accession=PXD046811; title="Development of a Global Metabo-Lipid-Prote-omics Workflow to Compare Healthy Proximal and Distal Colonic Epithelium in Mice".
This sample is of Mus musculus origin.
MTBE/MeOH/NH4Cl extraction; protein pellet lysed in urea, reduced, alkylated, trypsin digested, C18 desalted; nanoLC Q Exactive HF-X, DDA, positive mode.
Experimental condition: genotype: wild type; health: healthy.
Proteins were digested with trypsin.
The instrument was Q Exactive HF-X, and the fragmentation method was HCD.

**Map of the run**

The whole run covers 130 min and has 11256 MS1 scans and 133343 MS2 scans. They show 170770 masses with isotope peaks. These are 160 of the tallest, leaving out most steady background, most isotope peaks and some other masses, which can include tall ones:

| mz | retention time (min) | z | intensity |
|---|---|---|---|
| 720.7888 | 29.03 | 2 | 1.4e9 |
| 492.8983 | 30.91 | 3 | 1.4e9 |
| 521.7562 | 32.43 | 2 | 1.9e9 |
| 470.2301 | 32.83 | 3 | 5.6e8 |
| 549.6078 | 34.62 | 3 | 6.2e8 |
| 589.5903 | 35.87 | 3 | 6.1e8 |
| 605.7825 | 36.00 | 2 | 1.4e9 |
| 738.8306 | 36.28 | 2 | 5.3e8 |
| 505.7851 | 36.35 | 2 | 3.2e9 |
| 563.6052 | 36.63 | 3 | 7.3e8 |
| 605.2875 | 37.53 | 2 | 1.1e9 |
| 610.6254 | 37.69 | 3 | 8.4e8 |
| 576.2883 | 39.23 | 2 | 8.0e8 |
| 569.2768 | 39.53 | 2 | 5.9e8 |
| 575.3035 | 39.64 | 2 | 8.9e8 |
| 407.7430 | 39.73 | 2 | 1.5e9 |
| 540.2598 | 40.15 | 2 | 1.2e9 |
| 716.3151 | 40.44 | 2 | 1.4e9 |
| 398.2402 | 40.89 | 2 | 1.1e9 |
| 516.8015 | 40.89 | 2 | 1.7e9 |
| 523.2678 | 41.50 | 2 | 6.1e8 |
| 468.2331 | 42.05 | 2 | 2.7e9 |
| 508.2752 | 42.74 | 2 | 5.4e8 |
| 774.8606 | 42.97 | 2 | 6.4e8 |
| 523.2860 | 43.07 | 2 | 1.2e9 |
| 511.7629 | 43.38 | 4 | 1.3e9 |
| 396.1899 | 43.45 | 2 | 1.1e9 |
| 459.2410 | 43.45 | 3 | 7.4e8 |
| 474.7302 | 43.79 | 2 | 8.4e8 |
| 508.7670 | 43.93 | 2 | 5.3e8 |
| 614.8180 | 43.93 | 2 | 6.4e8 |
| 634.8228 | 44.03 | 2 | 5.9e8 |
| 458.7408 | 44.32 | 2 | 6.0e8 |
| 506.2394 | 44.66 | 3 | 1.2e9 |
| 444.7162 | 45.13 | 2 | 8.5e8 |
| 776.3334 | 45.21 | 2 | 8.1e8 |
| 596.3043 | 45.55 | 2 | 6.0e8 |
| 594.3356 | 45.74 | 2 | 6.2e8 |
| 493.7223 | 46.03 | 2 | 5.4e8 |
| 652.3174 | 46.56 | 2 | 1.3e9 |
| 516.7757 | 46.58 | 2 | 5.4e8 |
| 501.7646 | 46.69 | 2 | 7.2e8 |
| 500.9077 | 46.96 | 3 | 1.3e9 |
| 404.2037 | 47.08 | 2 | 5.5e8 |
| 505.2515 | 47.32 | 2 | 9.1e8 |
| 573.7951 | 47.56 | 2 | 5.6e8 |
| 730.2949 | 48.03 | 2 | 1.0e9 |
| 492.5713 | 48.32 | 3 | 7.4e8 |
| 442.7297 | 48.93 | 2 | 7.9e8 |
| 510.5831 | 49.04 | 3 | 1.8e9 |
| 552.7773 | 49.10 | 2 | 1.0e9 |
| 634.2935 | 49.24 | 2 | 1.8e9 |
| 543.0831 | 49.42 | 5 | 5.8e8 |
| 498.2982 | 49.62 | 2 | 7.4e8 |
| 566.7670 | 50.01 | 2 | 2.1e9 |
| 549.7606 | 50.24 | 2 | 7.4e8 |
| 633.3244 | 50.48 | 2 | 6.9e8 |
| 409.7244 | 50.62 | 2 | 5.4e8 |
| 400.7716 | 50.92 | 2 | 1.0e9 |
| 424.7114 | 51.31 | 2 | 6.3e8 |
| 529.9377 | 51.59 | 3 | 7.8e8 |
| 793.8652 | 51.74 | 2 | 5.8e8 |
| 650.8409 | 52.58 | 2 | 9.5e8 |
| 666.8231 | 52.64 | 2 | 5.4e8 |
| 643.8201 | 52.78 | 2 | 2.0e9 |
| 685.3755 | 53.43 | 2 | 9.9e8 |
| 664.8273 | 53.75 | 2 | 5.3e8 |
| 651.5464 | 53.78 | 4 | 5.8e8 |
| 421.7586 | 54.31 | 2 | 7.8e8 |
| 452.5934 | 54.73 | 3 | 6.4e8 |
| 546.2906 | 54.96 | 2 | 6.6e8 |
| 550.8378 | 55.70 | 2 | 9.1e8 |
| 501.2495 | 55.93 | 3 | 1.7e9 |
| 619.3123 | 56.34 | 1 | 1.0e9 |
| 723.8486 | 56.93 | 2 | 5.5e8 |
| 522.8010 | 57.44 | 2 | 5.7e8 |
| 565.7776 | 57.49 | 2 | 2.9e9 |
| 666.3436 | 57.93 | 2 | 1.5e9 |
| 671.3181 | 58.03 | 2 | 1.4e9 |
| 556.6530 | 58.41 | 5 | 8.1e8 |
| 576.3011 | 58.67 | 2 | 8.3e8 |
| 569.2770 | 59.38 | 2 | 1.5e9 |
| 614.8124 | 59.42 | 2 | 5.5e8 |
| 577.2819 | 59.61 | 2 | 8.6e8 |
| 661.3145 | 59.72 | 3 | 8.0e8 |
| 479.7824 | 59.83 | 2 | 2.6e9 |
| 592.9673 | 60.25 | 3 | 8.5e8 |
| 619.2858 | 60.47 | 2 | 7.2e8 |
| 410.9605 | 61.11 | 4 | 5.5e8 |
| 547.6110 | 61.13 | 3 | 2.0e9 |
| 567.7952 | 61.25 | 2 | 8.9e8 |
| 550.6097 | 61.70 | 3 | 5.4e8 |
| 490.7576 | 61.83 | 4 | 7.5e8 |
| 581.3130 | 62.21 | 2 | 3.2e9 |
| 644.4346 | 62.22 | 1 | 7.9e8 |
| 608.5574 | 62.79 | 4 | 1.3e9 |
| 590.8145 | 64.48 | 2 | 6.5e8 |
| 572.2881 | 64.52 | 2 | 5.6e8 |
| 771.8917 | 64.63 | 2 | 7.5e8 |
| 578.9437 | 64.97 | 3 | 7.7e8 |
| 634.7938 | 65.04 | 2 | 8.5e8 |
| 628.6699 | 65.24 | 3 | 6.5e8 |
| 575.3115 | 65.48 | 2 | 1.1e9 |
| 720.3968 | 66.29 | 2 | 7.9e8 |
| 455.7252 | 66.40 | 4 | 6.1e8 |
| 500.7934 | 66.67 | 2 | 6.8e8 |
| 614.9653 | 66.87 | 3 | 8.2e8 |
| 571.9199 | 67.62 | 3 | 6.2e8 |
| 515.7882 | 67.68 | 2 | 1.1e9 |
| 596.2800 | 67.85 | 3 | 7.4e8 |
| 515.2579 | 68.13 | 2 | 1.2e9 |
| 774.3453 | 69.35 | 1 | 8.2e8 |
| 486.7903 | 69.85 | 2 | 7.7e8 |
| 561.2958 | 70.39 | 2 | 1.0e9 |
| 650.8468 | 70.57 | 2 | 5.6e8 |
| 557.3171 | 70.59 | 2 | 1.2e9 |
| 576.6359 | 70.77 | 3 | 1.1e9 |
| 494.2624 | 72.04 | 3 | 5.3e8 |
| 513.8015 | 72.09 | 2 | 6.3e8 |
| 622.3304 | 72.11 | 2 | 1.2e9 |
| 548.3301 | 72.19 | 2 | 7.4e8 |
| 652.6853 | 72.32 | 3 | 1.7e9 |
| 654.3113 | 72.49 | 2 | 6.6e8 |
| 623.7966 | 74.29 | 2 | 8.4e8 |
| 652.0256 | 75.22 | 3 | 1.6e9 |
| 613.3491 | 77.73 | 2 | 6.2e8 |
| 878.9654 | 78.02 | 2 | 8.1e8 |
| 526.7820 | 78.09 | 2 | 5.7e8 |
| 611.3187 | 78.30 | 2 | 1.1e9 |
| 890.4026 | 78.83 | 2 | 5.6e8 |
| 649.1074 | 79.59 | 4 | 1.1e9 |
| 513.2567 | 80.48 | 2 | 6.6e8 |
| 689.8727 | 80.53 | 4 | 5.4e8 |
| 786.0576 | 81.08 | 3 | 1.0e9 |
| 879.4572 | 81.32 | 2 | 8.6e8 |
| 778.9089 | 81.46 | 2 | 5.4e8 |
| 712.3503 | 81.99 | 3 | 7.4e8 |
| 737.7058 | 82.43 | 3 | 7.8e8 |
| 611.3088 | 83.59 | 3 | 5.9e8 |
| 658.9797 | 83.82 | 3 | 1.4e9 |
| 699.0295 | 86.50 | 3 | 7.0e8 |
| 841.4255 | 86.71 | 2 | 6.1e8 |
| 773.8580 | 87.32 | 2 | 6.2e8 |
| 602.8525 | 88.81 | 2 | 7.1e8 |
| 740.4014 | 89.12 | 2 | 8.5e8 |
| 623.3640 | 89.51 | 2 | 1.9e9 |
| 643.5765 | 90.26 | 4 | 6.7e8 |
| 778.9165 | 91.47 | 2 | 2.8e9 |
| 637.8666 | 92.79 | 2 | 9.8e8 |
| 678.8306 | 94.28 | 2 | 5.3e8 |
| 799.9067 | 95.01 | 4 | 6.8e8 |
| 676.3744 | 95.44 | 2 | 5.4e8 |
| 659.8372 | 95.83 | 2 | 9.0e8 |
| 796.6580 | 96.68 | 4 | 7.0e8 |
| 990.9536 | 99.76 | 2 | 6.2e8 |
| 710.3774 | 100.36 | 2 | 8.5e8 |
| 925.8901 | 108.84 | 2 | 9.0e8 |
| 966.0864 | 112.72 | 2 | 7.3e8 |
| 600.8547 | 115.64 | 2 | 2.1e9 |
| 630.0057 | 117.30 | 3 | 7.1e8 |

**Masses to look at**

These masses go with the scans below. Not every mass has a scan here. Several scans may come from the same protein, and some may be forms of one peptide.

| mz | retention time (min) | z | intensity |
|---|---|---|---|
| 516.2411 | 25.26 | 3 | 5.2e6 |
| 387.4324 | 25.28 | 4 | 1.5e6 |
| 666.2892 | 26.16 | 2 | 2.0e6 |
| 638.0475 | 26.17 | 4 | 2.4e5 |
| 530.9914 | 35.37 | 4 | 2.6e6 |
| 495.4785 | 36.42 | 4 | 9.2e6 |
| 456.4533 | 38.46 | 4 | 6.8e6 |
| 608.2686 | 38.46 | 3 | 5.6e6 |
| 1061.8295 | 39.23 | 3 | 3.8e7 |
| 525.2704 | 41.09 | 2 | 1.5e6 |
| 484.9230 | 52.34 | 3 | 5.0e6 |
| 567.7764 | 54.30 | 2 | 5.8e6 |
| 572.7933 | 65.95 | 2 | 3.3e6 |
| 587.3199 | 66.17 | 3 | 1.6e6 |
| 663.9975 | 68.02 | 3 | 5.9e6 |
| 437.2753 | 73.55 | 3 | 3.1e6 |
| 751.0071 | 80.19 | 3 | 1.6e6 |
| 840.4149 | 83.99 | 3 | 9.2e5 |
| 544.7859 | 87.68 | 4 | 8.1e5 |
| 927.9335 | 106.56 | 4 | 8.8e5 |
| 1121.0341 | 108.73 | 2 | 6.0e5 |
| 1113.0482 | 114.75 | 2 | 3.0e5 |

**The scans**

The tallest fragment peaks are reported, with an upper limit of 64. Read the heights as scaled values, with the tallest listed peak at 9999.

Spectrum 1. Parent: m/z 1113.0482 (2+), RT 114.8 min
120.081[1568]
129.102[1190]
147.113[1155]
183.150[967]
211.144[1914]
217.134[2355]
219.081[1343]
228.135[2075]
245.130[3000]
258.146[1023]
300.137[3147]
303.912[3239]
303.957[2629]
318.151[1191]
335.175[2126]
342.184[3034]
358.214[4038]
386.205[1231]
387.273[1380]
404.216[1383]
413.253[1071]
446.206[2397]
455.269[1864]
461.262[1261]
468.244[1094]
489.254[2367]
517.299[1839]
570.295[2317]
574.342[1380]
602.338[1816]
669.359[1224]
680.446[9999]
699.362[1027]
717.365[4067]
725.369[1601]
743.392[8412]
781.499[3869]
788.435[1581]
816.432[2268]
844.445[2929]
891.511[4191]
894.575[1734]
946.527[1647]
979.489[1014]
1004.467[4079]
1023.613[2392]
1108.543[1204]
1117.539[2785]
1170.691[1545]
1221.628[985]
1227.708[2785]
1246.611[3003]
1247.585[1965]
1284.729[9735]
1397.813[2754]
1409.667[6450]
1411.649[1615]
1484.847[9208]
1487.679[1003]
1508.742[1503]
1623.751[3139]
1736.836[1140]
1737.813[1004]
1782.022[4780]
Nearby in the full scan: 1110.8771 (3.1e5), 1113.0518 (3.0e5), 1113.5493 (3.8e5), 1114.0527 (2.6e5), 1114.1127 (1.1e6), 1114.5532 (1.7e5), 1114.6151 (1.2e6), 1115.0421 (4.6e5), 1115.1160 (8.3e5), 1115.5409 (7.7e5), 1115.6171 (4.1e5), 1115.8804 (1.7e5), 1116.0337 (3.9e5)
Matched peaks: y1 = 147.113, y3 = 404.216, y4 = 517.299, y6 = 743.392, y7 = 844.445, y8 = 1004.467, y9 = 1117.539, y10 = 1246.611, y11 = 1409.667, y12 = 1508.742, y13 = 1623.751, y14 = 1736.836, b2 = 245.130, b3 = 358.214, b4 = 489.254, b5 = 602.338, b6 = 717.365, b7 = 816.432, b8 = 979.489, b9 = 1108.543, b10 = 1221.628, y1-H2O = 129.102, y2-H2O = 258.146, y3-H2O = 386.205, b6-H2O = 699.362, a2 = 217.134, a4 = 461.262, a5 = 574.342, a7 = 788.435, int. PL-CO = 183.150, int. PL = 211.144, int. PLM = 342.184, int. PLML = 455.269, int. PELQ = 468.244, int. PLMLD = 570.295, F immonium = 120.081
Interpretation: FPLMLDVYELC(+57.02)TPELQEK [0.99]

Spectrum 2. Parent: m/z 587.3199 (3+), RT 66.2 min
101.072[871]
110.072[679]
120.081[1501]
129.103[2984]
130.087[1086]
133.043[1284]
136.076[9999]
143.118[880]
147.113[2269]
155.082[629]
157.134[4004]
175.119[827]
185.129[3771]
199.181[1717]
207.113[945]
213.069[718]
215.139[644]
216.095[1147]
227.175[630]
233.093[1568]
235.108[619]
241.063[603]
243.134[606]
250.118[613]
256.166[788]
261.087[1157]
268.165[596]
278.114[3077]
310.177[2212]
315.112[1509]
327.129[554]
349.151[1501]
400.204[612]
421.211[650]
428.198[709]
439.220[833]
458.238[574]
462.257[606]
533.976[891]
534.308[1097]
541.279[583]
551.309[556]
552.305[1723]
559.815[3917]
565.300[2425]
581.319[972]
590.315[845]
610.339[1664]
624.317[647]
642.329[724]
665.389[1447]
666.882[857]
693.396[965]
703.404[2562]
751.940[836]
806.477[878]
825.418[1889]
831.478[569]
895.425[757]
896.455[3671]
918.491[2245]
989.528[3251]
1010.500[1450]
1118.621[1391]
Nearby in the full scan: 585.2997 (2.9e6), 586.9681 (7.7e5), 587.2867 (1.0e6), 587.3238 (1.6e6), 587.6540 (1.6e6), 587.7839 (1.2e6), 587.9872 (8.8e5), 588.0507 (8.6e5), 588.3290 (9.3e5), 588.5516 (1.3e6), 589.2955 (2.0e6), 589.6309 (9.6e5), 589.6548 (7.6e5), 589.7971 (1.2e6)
Matched peaks: y1 = 147.113, y2 = 310.177, y5 = 565.300, y6 = 693.396, y7 = 806.477, y10 = 1118.621, y10^2 = 559.815, y11^2 = 610.339, y12^2 = 666.882, y14^2 = 751.940, y15^3 = 533.976, b3 = 315.112, b4 = 428.198, b5 = 541.279, b6 = 642.329, y1-H2O = 129.103, y1-NH3 = 130.087, b6-H2O = 624.317, a1 = 133.043, a4 = 400.204, p-H2O^3 = 581.319, int. PGL = 268.165, Q immonium = 101.072, Y immonium = 136.076, y15^3 isotope = 534.308
Interpretation: C(+57.02)PGLLTPSQIKPGTYK [0.99]
Another precursor seems to contribute: YNAC(+57.02)ILEYK, charge 2, m/z 587.28; its peaks: b2 = 278.114, b3 = 349.151, y3 = 439.220, y4 = 552.305, y5 = 665.389, y6 = 825.418, y7 = 896.455, y8 = 1010.500

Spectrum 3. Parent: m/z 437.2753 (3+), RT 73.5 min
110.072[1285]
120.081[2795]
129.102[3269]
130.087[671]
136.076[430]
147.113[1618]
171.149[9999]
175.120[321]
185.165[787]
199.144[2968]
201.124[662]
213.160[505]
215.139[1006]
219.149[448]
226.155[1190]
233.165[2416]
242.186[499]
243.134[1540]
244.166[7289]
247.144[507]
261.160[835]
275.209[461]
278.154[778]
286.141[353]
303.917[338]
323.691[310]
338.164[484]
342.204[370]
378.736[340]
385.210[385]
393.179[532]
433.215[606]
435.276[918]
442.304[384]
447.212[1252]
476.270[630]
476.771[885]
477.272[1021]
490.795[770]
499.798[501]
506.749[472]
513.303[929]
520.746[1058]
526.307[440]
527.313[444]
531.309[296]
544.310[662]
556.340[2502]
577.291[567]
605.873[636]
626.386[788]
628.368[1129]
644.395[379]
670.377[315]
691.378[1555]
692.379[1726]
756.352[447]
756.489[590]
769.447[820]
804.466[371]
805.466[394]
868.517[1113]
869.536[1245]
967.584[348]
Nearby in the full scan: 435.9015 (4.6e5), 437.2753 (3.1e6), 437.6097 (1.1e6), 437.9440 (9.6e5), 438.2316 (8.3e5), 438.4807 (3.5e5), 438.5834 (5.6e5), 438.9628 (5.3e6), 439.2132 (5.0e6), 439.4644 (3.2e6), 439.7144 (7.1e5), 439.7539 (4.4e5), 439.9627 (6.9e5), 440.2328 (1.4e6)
Matched peaks: y1 = 147.113, y2 = 244.166, y4 = 442.304, y6 = 628.368, y7^2 = 378.736, y8^2 = 435.276, y9^2 = 499.798, y10^2 = 556.340, y11^2 = 605.873, b2 = 199.144, b8 = 868.517, b9 = 967.584, y1-H2O = 129.102, y1-NH3 = 130.087, y2-H2O = 226.155, y9-H2O^2 = 490.795, a2 = 171.149, int. VL-CO = 185.165, int. VL = 213.160, int. LE-CO = 215.139, int. LK = 242.186, int. LE = 243.134, int. ADV = 286.141, int. VLE = 342.204, int. ADVV = 385.210
Interpretation: VVLELKADVVPK [0.99]

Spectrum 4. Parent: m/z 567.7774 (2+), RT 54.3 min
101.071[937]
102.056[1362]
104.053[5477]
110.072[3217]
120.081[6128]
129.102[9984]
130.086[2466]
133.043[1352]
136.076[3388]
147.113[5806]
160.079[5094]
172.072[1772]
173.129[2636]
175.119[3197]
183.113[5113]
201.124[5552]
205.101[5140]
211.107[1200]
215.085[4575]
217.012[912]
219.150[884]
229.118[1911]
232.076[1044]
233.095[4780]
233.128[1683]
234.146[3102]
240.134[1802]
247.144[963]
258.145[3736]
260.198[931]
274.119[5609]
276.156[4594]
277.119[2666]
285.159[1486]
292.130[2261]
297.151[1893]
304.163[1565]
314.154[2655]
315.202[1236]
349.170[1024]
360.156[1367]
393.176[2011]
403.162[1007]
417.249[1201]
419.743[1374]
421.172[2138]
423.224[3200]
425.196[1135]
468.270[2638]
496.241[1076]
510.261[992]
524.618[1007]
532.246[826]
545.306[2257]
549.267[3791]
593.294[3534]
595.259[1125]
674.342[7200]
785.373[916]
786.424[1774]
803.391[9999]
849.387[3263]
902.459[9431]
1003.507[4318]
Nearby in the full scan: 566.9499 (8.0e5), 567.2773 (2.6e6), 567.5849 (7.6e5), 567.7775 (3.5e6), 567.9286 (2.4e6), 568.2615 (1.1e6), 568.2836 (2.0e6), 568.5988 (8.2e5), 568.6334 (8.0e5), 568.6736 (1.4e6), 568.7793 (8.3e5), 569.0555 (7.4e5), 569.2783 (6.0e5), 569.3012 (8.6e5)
Matched peaks: y1 = 175.119, y2 = 304.163, y3 = 417.249, y4 = 545.306, y5 = 674.342, y6 = 803.391, y7 = 902.459, y8 = 1003.507, b2 = 233.095, y6-H2O = 785.373, b2-H2O = 215.085, b3-H2O = 314.154, a2 = 205.101, Q immonium = 101.071, E immonium = 102.056, M immonium = 104.053
Interpretation: MTVEEQLER [0.99]

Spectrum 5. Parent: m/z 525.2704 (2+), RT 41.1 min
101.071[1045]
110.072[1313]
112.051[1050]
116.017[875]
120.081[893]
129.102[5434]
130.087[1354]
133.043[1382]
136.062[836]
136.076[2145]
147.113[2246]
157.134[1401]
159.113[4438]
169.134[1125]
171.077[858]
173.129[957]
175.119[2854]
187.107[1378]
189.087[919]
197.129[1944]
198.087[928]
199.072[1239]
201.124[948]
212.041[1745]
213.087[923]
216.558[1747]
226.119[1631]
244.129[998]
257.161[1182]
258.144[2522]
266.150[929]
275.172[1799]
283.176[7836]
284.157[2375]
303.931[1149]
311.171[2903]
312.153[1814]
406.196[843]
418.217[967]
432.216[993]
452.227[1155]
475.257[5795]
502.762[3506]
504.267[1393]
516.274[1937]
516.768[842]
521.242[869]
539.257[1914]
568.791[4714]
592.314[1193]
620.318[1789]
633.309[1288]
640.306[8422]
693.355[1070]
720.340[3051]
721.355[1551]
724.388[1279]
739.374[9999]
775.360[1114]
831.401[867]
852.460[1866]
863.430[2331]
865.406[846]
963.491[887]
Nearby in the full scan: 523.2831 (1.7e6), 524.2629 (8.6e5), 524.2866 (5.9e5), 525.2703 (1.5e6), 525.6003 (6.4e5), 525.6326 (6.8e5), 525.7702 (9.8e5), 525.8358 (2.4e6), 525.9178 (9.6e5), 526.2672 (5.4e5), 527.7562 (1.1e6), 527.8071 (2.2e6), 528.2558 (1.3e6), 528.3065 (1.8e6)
Matched peaks: y1 = 147.113, y2 = 275.172, y4 = 521.242, y5 = 620.318, y7 = 863.430, y7^2 = 432.216, b2 = 187.107, b7 = 775.360, y1-H2O = 129.102, y1-NH3 = 130.087, y2-H2O = 257.161, y2-NH3 = 258.144, a2 = 159.113, Q immonium = 101.071
Interpretation: SVDKVMDQK [0.99]

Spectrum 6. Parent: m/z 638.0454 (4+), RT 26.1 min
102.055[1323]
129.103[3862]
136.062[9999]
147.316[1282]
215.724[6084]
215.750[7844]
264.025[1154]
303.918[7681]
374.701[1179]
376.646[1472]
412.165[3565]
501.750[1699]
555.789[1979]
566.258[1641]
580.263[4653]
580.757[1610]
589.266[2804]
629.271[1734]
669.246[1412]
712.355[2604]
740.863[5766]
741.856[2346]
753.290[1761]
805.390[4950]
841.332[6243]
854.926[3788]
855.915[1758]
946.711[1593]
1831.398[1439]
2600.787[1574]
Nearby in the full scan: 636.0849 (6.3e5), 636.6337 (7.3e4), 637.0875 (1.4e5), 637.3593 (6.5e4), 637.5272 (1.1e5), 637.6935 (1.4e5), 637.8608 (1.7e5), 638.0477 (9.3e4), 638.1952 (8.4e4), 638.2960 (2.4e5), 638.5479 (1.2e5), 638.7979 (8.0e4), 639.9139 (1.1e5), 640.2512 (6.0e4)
Matched peaks: y10^2 = 555.789, y13^2 = 712.355, y14^2 = 740.863, y15^2 = 805.390, y16^2 = 854.926, b6 = 669.246, b8 = 841.332, y1-H2O = 129.103, b7-H2O^2 = 376.646, b8-H2O^2 = 412.165, E immonium = 102.055
Interpretation: HEEGSETAVEGGQQASGEHQTRPK [0.90]

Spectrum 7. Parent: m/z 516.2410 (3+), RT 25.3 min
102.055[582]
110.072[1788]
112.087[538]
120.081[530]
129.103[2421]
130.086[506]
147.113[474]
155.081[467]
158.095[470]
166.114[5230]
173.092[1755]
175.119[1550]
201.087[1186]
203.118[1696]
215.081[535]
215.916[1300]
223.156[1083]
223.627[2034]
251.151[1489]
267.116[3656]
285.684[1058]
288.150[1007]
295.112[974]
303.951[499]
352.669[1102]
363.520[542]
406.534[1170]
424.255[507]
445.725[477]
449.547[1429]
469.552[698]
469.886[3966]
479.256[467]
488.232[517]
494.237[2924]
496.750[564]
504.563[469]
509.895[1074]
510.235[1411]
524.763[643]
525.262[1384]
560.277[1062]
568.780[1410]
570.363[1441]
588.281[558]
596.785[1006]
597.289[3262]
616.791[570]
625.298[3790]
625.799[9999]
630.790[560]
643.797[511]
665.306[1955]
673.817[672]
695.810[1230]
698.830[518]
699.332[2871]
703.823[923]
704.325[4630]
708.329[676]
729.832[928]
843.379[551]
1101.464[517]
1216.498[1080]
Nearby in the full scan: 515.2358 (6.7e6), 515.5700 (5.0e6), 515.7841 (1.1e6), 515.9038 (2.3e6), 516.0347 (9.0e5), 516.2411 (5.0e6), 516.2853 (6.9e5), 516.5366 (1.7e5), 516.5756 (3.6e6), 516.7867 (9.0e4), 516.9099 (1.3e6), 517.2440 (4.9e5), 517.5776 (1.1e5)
Matched peaks: y1 = 175.119, y2^2 = 166.114, y3^2 = 223.627, y4^2 = 288.150, y5 = 704.325, y5^2 = 352.669, y9^3 = 406.534, y10^2 = 673.817, y10^3 = 449.547, b2 = 201.087, b7 = 843.379, b9 = 1101.464, b10 = 1216.498, y1-NH3 = 158.095, y10-NH3^2 = 665.306, y11-NH3^2 = 729.832, a2 = 173.092, p-H2O^3 = 510.235, E immonium = 102.055, R-NH3 immonium = 112.087
Interpretation: AEEERVEEEDRR [0.99]

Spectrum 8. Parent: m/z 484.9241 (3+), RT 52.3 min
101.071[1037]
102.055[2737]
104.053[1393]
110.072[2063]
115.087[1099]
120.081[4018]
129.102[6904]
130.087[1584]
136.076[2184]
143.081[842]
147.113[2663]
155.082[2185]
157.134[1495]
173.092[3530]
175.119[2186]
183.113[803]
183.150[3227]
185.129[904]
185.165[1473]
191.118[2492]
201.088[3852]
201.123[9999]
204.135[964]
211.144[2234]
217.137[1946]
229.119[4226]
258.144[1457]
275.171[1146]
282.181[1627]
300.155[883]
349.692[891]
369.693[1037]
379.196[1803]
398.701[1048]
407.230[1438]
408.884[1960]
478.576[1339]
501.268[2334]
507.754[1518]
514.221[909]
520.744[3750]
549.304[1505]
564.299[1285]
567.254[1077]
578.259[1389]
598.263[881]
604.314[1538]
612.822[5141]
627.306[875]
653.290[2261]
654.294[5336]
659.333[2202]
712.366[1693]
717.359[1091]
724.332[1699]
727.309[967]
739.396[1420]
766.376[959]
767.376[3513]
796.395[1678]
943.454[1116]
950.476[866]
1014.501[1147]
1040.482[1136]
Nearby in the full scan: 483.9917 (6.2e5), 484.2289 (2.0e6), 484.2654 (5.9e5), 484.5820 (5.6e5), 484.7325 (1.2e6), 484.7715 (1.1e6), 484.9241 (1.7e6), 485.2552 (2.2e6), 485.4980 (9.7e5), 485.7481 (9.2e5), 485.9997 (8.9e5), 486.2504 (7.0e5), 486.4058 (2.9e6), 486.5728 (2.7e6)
Matched peaks: y1 = 147.113, y2 = 275.171, y4 = 501.268, y6 = 659.333, y7 = 796.395, y7^2 = 398.701, y9 = 1014.501, y9^2 = 507.754, y10^2 = 564.299, y11^2 = 612.822, y11^3 = 408.884, b2 = 229.119, y1-H2O = 129.102, y1-NH3 = 130.087, y2-NH3 = 258.144, y11-NH3^2 = 604.314, a2 = 201.123, int. PLA = 282.181, Q immonium = 101.071, E immonium = 102.055, H immonium = 110.072, F immonium = 120.081
Interpretation: VEPLAFHGTPEQK [0.90]

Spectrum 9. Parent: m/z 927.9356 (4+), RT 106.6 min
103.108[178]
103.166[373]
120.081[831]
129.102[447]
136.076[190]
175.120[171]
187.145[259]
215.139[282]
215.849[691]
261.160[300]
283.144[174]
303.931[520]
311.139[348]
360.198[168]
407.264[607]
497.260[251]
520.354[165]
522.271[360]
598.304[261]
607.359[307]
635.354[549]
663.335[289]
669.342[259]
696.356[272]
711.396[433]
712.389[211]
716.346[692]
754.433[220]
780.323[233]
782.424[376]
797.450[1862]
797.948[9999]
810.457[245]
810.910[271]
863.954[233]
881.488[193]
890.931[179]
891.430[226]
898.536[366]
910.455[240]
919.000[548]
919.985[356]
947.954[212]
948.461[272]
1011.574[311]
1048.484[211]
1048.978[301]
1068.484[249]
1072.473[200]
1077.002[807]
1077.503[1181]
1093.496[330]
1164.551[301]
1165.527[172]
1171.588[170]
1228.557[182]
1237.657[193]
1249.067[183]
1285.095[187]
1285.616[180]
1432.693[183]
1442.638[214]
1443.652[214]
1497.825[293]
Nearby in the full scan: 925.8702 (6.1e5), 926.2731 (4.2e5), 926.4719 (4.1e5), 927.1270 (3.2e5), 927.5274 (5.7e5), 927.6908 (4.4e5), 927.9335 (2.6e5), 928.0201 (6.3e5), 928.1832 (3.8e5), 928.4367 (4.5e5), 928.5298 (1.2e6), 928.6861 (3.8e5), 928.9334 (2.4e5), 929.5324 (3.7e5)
Matched peaks: y1 = 175.120, y3 = 360.198, y4 = 497.260, y5 = 598.304, y6 = 711.396, y7 = 810.457, y8 = 881.488, y11 = 1237.657, y14^2 = 810.910, y15^2 = 890.931, y16^2 = 947.954, y18^2 = 1048.484, y19^2 = 1077.002, b5 = 663.335, b12 = 1442.638, y19-NH3^2 = 1068.484, a2 = 215.139, F immonium = 120.081, Y immonium = 136.076, y15^2 isotope = 891.430, y16^2 isotope = 948.461, y18^2 isotope = 1048.978, y19^2 isotope = 1077.503, b12 isotope = 1443.652
Interpretation: EIKYEPFSFADDIGSNNC(+57.02)GYYDLQAVLTHQGR as its M+1 isotope [0.85] or anything else [0.15]

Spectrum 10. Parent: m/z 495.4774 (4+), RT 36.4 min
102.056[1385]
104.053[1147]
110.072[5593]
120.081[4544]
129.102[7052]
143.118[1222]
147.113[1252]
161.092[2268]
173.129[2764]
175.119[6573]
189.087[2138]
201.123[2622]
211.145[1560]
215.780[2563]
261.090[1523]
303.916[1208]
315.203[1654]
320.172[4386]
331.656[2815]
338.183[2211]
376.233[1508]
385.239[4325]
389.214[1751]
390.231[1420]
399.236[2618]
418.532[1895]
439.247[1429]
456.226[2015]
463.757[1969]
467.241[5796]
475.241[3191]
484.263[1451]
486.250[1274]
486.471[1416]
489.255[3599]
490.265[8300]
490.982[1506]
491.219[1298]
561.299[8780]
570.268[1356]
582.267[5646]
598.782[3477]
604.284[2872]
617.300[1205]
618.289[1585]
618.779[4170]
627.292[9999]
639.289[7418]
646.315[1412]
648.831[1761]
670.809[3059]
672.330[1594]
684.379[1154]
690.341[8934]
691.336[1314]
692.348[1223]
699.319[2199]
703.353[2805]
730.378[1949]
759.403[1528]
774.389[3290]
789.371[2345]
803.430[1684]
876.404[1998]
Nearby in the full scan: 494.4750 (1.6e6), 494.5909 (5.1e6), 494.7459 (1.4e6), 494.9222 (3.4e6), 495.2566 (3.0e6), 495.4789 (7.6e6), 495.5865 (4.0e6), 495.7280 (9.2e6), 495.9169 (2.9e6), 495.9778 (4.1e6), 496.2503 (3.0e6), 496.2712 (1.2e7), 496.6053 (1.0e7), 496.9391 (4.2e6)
Matched peaks: y1 = 175.119, y2 = 338.183, y3 = 475.241, y4 = 604.284, y5 = 703.353, y6 = 774.389, y7^2 = 456.226, y9^2 = 570.268, y10^2 = 598.782, y11^2 = 627.292, y11^3 = 418.532, y12^2 = 670.809, y13^2 = 699.319, b2 = 320.172, b3 = 467.241, b4 = 582.267, b5 = 639.289, y11-H2O^2 = 618.289, y11-NH3^2 = 618.779, a3 = 439.247, p-NH3^4 = 491.219, E immonium = 102.056, H immonium = 110.072, F immonium = 120.081
Interpretation: RYFDGSGGNNHAVEHYR [0.99]
Another precursor seems to contribute: GRKPSASLEATVDR, charge 3, m/z 496.27; its peaks: y3 = 389.214, y4 = 490.265, y5 = 561.299, b7 = 684.379, y6 = 690.341, y7 = 803.430

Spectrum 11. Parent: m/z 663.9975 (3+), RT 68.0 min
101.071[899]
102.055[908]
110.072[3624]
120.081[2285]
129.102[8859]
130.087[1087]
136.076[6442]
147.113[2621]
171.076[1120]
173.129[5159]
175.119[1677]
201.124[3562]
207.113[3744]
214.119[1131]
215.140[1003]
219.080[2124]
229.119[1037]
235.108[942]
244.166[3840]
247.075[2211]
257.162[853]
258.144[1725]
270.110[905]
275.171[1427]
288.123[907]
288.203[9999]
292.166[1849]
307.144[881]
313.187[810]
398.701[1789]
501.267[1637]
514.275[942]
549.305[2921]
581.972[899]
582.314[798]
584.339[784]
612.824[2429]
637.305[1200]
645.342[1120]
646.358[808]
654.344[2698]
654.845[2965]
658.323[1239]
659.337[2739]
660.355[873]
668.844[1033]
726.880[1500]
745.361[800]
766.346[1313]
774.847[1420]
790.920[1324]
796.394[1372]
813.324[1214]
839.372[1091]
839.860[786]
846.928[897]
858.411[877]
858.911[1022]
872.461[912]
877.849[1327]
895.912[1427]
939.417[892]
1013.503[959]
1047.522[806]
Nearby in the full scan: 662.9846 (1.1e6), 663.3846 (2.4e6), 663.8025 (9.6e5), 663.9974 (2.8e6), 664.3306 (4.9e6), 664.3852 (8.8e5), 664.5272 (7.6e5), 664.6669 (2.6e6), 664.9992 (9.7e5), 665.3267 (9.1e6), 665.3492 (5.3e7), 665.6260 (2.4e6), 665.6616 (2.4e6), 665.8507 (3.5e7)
Against scan 8, this peptide measures about 537.22 Da heavier. Shared peaks include scan 8's y1, y2, y4, y6, y7, y7^2 and y11^2. Moved by the same mass: scan 8's b2 to 766.346 (b6 here).
Matched peaks: y1 = 147.113, y2 = 275.171, y4 = 501.267, y6 = 659.337, y7 = 796.394, y7^2 = 398.701, y11^2 = 612.824, y13^2 = 726.880, y14^2 = 790.920, y15^2 = 872.461, y15^3 = 581.972, b2 = 247.075, b5 = 637.305, b6 = 766.346, b9 = 1047.522, b13^2 = 745.361, b15^2 = 858.411, y1-H2O = 129.102, y1-NH3 = 130.087, y2-H2O = 257.162, y2-NH3 = 258.144, a2 = 219.080, p-NH3^3 = 658.323, Q immonium = 101.071, E immonium = 102.055, H immonium = 110.072, F immonium = 120.081, Y immonium = 136.076, b15^2 isotope = 858.911
Interpretation: DMYKVEPLAFHGTPEQK [0.99]

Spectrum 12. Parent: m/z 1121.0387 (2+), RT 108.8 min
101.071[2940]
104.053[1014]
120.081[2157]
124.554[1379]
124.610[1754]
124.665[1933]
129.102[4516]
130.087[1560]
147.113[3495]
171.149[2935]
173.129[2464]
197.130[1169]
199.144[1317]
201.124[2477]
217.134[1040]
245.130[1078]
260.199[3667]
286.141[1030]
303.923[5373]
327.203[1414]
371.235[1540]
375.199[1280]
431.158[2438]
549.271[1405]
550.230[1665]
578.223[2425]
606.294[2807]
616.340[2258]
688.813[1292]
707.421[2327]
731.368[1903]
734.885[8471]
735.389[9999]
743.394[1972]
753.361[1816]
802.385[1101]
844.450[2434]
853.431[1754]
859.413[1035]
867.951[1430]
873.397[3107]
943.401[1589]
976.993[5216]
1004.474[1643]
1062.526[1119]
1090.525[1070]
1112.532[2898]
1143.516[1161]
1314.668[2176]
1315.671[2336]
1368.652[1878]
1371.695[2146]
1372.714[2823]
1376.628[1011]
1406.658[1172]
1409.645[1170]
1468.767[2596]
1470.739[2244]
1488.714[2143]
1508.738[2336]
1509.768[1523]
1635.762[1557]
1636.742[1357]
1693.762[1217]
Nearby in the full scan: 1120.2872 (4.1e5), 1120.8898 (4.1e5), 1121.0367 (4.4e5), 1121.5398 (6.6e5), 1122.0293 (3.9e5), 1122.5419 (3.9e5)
Against scan 1, the neutral mass is about 15.98 Da heavier. Recurring here: scan 1's b2, y1, y6, y7, y8, y11 and y12.
Matched peaks: y1 = 147.113, y6 = 743.394, y7 = 844.450, y8 = 1004.474, y11 = 1409.645, y12 = 1508.738, b2 = 245.130, y1-H2O = 129.102, y1-NH3 = 130.087, a2 = 217.134, p-NH3^2 = 1112.532, Q immonium = 101.071, M immonium = 104.053, F immonium = 120.081
Interpretation: FPLM(+15.99)LDVYELC(+57.02)TPELQEK [0.90]

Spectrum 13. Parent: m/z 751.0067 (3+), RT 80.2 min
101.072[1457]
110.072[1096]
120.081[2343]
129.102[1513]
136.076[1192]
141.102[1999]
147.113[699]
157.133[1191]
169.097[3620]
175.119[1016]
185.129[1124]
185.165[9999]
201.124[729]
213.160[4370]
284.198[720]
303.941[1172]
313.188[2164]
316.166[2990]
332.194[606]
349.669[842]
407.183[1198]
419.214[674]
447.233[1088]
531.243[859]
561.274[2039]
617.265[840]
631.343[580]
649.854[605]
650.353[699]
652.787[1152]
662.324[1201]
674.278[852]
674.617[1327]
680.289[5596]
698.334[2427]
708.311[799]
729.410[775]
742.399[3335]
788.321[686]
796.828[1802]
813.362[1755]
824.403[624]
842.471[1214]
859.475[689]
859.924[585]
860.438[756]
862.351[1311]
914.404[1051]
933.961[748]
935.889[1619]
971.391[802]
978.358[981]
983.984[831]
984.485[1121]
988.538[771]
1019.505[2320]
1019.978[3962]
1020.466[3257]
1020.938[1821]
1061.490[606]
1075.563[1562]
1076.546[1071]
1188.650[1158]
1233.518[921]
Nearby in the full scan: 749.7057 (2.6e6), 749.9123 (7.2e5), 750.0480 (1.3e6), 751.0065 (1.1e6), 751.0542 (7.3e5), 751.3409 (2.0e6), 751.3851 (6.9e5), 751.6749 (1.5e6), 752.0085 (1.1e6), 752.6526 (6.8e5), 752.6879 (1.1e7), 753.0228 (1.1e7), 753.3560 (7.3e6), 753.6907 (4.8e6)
Matched peaks: y1 = 175.119, y5 = 447.233, y6 = 561.274, y7 = 698.334, y7^2 = 349.669, y8 = 813.362, y8^2 = 407.183, y9 = 914.404, y10 = 1061.490, y10^2 = 531.243, y12 = 1233.518, y12^2 = 617.265, y13^2 = 652.787, y15^2 = 796.828, y16^2 = 862.351, y17^2 = 935.889, y18^2 = 971.391, y19^3 = 680.289, b2 = 213.160, y14-NH3^2 = 708.311, y15-NH3^2 = 788.321, a2 = 185.165, int. PA-CO = 141.102, int. PA = 169.097, int. PAF = 316.166, Q immonium = 101.072, H immonium = 110.072, F immonium = 120.081
Interpretation: VIPAFMC(+57.02)QAGDFTN(+0.98)HNGTGGR [0.99]

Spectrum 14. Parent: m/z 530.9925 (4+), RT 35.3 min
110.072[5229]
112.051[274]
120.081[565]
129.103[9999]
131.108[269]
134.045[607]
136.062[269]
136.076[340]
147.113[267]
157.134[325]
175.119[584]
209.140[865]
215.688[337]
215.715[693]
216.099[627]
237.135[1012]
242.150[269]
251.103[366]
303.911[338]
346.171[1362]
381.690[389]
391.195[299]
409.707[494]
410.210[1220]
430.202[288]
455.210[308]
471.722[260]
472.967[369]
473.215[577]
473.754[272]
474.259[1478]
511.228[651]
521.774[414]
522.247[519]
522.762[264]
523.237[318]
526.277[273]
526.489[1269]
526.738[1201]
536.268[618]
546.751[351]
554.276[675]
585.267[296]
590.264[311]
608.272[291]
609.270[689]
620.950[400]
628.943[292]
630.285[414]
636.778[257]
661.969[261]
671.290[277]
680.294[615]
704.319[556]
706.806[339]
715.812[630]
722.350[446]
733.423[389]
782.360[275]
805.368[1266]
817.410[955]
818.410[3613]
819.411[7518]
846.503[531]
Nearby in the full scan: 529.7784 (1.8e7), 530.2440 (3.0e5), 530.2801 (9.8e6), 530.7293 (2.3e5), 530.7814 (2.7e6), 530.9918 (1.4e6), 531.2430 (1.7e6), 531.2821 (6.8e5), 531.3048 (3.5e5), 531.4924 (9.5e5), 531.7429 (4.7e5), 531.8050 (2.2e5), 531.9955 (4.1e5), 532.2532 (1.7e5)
Matched peaks: y1 = 134.045, y6 = 704.319, y7 = 805.368, y8^2 = 471.722, y11^2 = 608.272, y12^2 = 636.778, y13^2 = 680.294, y14^2 = 715.812, y15^3 = 523.237, y17^3 = 585.267, y18^3 = 628.943, y19^3 = 661.969, b2 = 237.135, b4 = 455.210, b5 = 554.276, b6^2 = 346.171, b7^2 = 381.690, b10^2 = 511.228, b11^2 = 546.751, b12^2 = 590.264, b14^3 = 473.215, b18^3 = 630.285, y13-H2O^2 = 671.290, y14-H2O^2 = 706.806, b5-H2O = 536.268, a2 = 209.140, p-H2O^4 = 526.489, p-NH3^4 = 526.738, int. ASG = 216.099, H immonium = 110.072
Interpretation: HVMSVHASGDASHTARDEVD [0.99]

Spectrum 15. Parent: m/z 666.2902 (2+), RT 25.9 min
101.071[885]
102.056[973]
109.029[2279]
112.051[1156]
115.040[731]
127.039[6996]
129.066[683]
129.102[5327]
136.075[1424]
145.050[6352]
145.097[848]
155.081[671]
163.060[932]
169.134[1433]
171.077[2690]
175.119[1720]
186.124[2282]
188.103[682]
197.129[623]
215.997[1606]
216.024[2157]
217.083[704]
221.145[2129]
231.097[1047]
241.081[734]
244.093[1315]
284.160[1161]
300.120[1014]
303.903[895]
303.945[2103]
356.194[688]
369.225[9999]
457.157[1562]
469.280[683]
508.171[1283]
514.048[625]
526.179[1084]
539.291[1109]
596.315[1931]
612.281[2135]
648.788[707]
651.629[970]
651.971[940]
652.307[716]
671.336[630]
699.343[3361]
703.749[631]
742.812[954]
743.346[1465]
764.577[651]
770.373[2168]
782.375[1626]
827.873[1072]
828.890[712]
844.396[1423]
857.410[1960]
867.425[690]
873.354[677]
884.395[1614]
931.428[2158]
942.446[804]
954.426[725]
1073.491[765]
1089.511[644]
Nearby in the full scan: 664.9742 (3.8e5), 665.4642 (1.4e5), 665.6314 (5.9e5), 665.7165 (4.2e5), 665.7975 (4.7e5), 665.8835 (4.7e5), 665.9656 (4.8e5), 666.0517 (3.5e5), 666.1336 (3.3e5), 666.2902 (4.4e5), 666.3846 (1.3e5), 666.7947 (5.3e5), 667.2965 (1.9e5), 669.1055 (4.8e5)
Matched peaks: y1 = 175.119, y3 = 369.225, y7 = 699.343, y8 = 770.373, y9 = 857.410, y11 = 1073.491, b2-H2O = 241.081, b4-H2O = 457.157, a1 = 102.056, a2 = 231.097
Interpretation: EEDTSAGTGDPPR [0.99]

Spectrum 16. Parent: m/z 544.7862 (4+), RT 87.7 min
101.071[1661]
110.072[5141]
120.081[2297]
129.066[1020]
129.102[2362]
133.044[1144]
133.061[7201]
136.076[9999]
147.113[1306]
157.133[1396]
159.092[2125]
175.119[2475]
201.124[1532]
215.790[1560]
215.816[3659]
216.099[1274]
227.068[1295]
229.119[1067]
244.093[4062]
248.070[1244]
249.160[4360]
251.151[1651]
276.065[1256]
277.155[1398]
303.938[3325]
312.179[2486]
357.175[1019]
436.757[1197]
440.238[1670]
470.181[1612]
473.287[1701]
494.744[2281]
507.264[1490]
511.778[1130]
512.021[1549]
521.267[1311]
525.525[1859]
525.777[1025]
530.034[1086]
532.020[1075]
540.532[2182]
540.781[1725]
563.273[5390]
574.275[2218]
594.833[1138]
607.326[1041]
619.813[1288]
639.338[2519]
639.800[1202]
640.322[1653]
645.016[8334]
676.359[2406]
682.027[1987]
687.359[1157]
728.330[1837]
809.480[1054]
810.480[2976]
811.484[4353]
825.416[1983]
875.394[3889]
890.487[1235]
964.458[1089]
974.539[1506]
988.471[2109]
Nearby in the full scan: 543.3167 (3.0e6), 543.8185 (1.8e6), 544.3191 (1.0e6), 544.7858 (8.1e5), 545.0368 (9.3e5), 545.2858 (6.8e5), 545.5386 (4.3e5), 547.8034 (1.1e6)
Matched peaks: y1 = 175.119, y2 = 312.179, y3 = 440.238, y5 = 728.330, y6 = 875.394, y7 = 988.471, y7^2 = 494.744, y8^2 = 563.273, y9^2 = 619.813, y10^2 = 676.359, y14^3 = 607.326, y15^3 = 645.016, b2 = 244.093, b3 = 357.175, b7 = 825.416, b10^2 = 594.833, b2-NH3 = 227.068, a2 = 216.099, p-NH3^4 = 540.532, Q immonium = 101.071, H immonium = 110.072, F immonium = 120.081, C(cam) immonium = 133.044, p-NH3^4 isotope = 540.781
Interpretation: DQLRPSQLLHLFC(+57.02)QQHR [0.99]

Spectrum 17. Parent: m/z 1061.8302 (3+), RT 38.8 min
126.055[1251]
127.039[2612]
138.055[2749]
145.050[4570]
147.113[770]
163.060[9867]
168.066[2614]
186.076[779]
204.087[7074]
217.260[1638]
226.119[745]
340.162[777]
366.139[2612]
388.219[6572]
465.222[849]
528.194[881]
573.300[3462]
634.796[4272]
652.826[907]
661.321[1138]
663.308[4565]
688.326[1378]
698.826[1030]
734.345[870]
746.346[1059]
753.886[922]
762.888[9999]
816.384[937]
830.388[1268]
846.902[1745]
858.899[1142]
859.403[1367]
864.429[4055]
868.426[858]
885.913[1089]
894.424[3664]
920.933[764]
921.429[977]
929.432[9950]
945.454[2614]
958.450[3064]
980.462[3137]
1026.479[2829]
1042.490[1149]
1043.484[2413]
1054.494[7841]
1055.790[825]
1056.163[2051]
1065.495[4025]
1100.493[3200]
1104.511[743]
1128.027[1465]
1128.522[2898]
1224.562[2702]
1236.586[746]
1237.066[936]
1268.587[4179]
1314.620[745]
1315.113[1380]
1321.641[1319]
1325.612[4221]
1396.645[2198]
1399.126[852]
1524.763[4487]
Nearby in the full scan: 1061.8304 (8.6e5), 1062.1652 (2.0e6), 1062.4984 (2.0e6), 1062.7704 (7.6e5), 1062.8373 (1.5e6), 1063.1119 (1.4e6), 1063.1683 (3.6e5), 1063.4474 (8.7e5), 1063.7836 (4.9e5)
Matched peaks: no assignments
Interpretation: not identified

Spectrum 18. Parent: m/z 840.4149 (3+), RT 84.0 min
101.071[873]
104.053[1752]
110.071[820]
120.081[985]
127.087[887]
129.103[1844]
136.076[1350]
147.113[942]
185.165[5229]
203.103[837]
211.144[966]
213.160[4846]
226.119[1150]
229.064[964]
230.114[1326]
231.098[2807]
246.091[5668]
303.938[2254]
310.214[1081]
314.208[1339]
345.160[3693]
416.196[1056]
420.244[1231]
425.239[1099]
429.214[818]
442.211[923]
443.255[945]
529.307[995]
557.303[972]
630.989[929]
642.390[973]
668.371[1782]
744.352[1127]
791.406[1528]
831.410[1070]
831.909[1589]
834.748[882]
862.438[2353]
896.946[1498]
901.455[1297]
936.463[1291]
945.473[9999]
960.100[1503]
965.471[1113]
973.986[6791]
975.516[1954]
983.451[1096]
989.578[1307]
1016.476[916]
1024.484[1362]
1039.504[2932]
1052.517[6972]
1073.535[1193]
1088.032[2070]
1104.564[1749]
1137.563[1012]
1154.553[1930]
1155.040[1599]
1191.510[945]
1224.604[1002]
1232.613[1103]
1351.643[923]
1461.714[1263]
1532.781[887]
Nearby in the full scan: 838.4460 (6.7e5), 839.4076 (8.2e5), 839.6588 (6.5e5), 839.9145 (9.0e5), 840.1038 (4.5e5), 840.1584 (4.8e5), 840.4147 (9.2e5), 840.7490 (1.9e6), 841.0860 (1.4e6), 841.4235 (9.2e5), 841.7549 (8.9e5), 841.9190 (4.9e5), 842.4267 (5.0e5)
Matched peaks: y1 = 147.113, y14^2 = 831.909, y18^2 = 1052.517, y19^2 = 1088.032, y20^2 = 1137.563, b2 = 246.091, b3 = 345.160, b4 = 416.196, y1-H2O = 129.103, y7-NH3 = 791.406, b2-NH3 = 229.064, int. PAC(+57.02)L = 442.211, Q immonium = 101.071, M immonium = 104.053
Interpretation: MNVAPAC(+57.02)LPQKDWAESTLMTQK [0.60] or anything else [0.40]
Another precursor seems to contribute: VLTEMGPPYATQQELASFHSVSK, charge 3, m/z 840.75; its peaks: b2 = 213.160, b3 = 314.208, y4 = 420.244, y5 = 557.303, y8 = 862.438, y10 = 1104.564, y14 = 1532.781

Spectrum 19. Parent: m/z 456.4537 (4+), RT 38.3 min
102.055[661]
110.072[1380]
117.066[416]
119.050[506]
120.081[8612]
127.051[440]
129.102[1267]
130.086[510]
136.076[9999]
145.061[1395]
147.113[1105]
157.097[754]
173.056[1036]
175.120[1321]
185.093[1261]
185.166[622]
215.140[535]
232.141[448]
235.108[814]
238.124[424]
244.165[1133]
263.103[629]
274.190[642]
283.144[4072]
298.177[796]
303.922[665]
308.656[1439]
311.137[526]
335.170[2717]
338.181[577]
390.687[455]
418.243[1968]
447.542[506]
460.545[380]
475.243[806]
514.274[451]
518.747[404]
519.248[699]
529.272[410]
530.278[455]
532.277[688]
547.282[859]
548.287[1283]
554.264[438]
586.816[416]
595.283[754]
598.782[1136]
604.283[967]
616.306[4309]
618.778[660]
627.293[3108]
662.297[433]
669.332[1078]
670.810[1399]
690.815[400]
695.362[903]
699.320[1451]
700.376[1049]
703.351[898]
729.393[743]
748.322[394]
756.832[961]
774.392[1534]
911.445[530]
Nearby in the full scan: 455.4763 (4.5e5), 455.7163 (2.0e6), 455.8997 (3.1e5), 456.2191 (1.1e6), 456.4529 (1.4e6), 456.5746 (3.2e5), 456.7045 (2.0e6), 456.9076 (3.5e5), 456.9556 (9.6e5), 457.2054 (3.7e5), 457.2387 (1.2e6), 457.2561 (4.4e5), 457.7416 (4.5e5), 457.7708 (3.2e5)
Against scan 10, this peptide measures about 156.09 Da lighter. Shared peaks include that scan's y3, y4, y5, y6, y10^2, y11^2, y12^2 and y13^2. Shifted by that mass: that scan's b3 to 311.137 (b2 here).
Matched peaks: y1 = 175.120, y2 = 338.181, y3 = 475.243, y3^2 = 238.124, y4 = 604.283, y5 = 703.351, y6 = 774.392, y7 = 911.445, y10^2 = 598.782, y11^2 = 627.293, y12^2 = 670.810, y12^3 = 447.542, y13^2 = 699.320, y14^2 = 756.832, b2 = 311.137, y11-NH3^2 = 618.778, y12-NH3^2 = 662.297, y14-NH3^2 = 748.322, a2 = 283.144, int. GS-CO = 117.066, int. GS-H2O = 127.051, int. GS = 145.061, int. DG = 173.056, int. FD-CO = 235.108, int. FD = 263.103, E immonium = 102.055, H immonium = 110.072, F immonium = 120.081, Y immonium = 136.076
Interpretation: YFDGSGGNNHAVEHYR [0.99]

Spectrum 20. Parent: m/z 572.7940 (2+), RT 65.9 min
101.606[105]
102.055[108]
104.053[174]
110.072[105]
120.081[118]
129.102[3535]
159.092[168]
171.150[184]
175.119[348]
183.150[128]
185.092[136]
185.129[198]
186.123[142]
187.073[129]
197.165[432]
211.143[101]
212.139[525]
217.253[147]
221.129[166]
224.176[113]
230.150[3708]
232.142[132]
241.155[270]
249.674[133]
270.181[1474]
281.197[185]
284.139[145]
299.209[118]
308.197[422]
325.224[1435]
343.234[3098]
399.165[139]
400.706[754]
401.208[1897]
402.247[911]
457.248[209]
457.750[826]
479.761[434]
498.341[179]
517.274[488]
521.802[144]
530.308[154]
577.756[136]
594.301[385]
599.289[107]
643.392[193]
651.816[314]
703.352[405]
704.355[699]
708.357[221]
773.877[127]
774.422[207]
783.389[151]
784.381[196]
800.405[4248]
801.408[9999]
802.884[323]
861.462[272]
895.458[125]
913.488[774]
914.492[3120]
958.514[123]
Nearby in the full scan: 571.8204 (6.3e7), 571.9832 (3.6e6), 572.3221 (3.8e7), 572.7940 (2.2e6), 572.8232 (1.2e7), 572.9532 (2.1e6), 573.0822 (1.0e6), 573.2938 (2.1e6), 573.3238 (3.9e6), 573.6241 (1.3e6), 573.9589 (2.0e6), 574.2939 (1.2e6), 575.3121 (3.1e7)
Matched peaks: y1 = 175.119, y3 = 402.247, y4 = 530.308, y5 = 643.392, y6 = 774.422, y7 = 861.462, y8 = 958.514, y8^2 = 479.761, b2 = 187.073, M immonium = 104.053
Interpretation: ADPSMLQNLR [0.90]
Another precursor seems to contribute: TKLPWDAVGR, charge 2, m/z 571.82; its peaks: b2 = 230.150, y2 = 232.142, b3 = 343.234, y5 = 517.274, y6 = 703.352, y7 = 800.405, y8 = 913.488

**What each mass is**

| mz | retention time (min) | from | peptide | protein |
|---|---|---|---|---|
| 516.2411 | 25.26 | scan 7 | AEEERVEEEDRR | Epb41l3 |
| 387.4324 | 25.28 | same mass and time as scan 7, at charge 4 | AEEERVEEEDRR | Epb41l3 |
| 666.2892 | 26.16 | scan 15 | EEDTSAGTGDPPR | Usp5 |
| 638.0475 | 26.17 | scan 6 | HEEGSETAVEGGQQASGEHQTRPK | Arhgap6 |
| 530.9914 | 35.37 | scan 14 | HVMSVHASGDASHTARDEVD | Epb41l3 |
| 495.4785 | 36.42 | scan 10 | RYFDGSGGNNHAVEHYR | Usp5 |
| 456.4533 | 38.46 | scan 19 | YFDGSGGNNHAVEHYR | Usp5 |
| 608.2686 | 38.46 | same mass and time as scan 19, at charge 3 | YFDGSGGNNHAVEHYR | Usp5 |
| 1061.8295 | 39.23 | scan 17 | unknown | - |
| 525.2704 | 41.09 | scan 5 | SVDKVMDQK | Hnrnpd |
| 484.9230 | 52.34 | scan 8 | VEPLAFHGTPEQK | Hexa |
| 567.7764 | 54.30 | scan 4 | MTVEEQLER | Plekha5 |
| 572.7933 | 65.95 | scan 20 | ADPSMLQNLR | Ccdc93 |
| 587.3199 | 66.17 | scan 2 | C(+57.02)PGLLTPSQIKPGTYK | Urah |
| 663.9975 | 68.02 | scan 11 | DMYKVEPLAFHGTPEQK | Hexa |
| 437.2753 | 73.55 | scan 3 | VVLELKADVVPK | Ppif |
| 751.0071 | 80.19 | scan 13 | VIPAFMC(+57.02)QAGDFTN(+0.98)HNGTGGR | Ppif |
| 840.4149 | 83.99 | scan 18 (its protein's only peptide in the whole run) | MNVAPAC(+57.02)LPQKDWAESTLMTQK (uncertain) | F10, if the peptide is right (rests on one peptide) |
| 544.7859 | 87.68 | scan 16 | DQLRPSQLLHLFC(+57.02)QQHR | Dysf |
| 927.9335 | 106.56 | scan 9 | EIKYEPFSFADDIGSNNC(+57.02)GYYDLQAVLTHQGR as its M+1 isotope | Usp14 |
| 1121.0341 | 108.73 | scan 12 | FPLM(+15.99)LDVYELC(+57.02)TPELQEK | Usp14 |
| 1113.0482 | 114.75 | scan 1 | FPLMLDVYELC(+57.02)TPELQEK | Usp14 |

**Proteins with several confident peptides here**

- Scans 1, 9 and 12: 2 peptides of Ubiquitin carboxyl-terminal hydrolase 14 (Usp14, Q9JMA1). These scans cover residues 349-366 and 397-428 of its 493 residues.
- Scans 3 and 13: 2 peptides of Peptidyl-prolyl cis-trans isomerase F, mitochondrial (Ppif, Q99KR7). These scans cover residues 61-72 and 97-117 of its 206 residues.
- Scans 7 and 14: 2 peptides of Band 4.1-like protein 3 (Epb41l3, Q9WV92). These scans cover residues 500-511 and 701-720 of its 929 residues.
- Scans 8 and 11: 2 peptides of Beta-hexosaminidase subunit alpha (Hexa, P29416). These scans cover residues 432-448 of its 528 residues.
- Scans 10, 15 and 19: 3 peptides of Ubiquitin carboxyl-terminal hydrolase 5 (Usp5, P56399). These scans cover residues 81-93 and 222-238 of its 858 residues.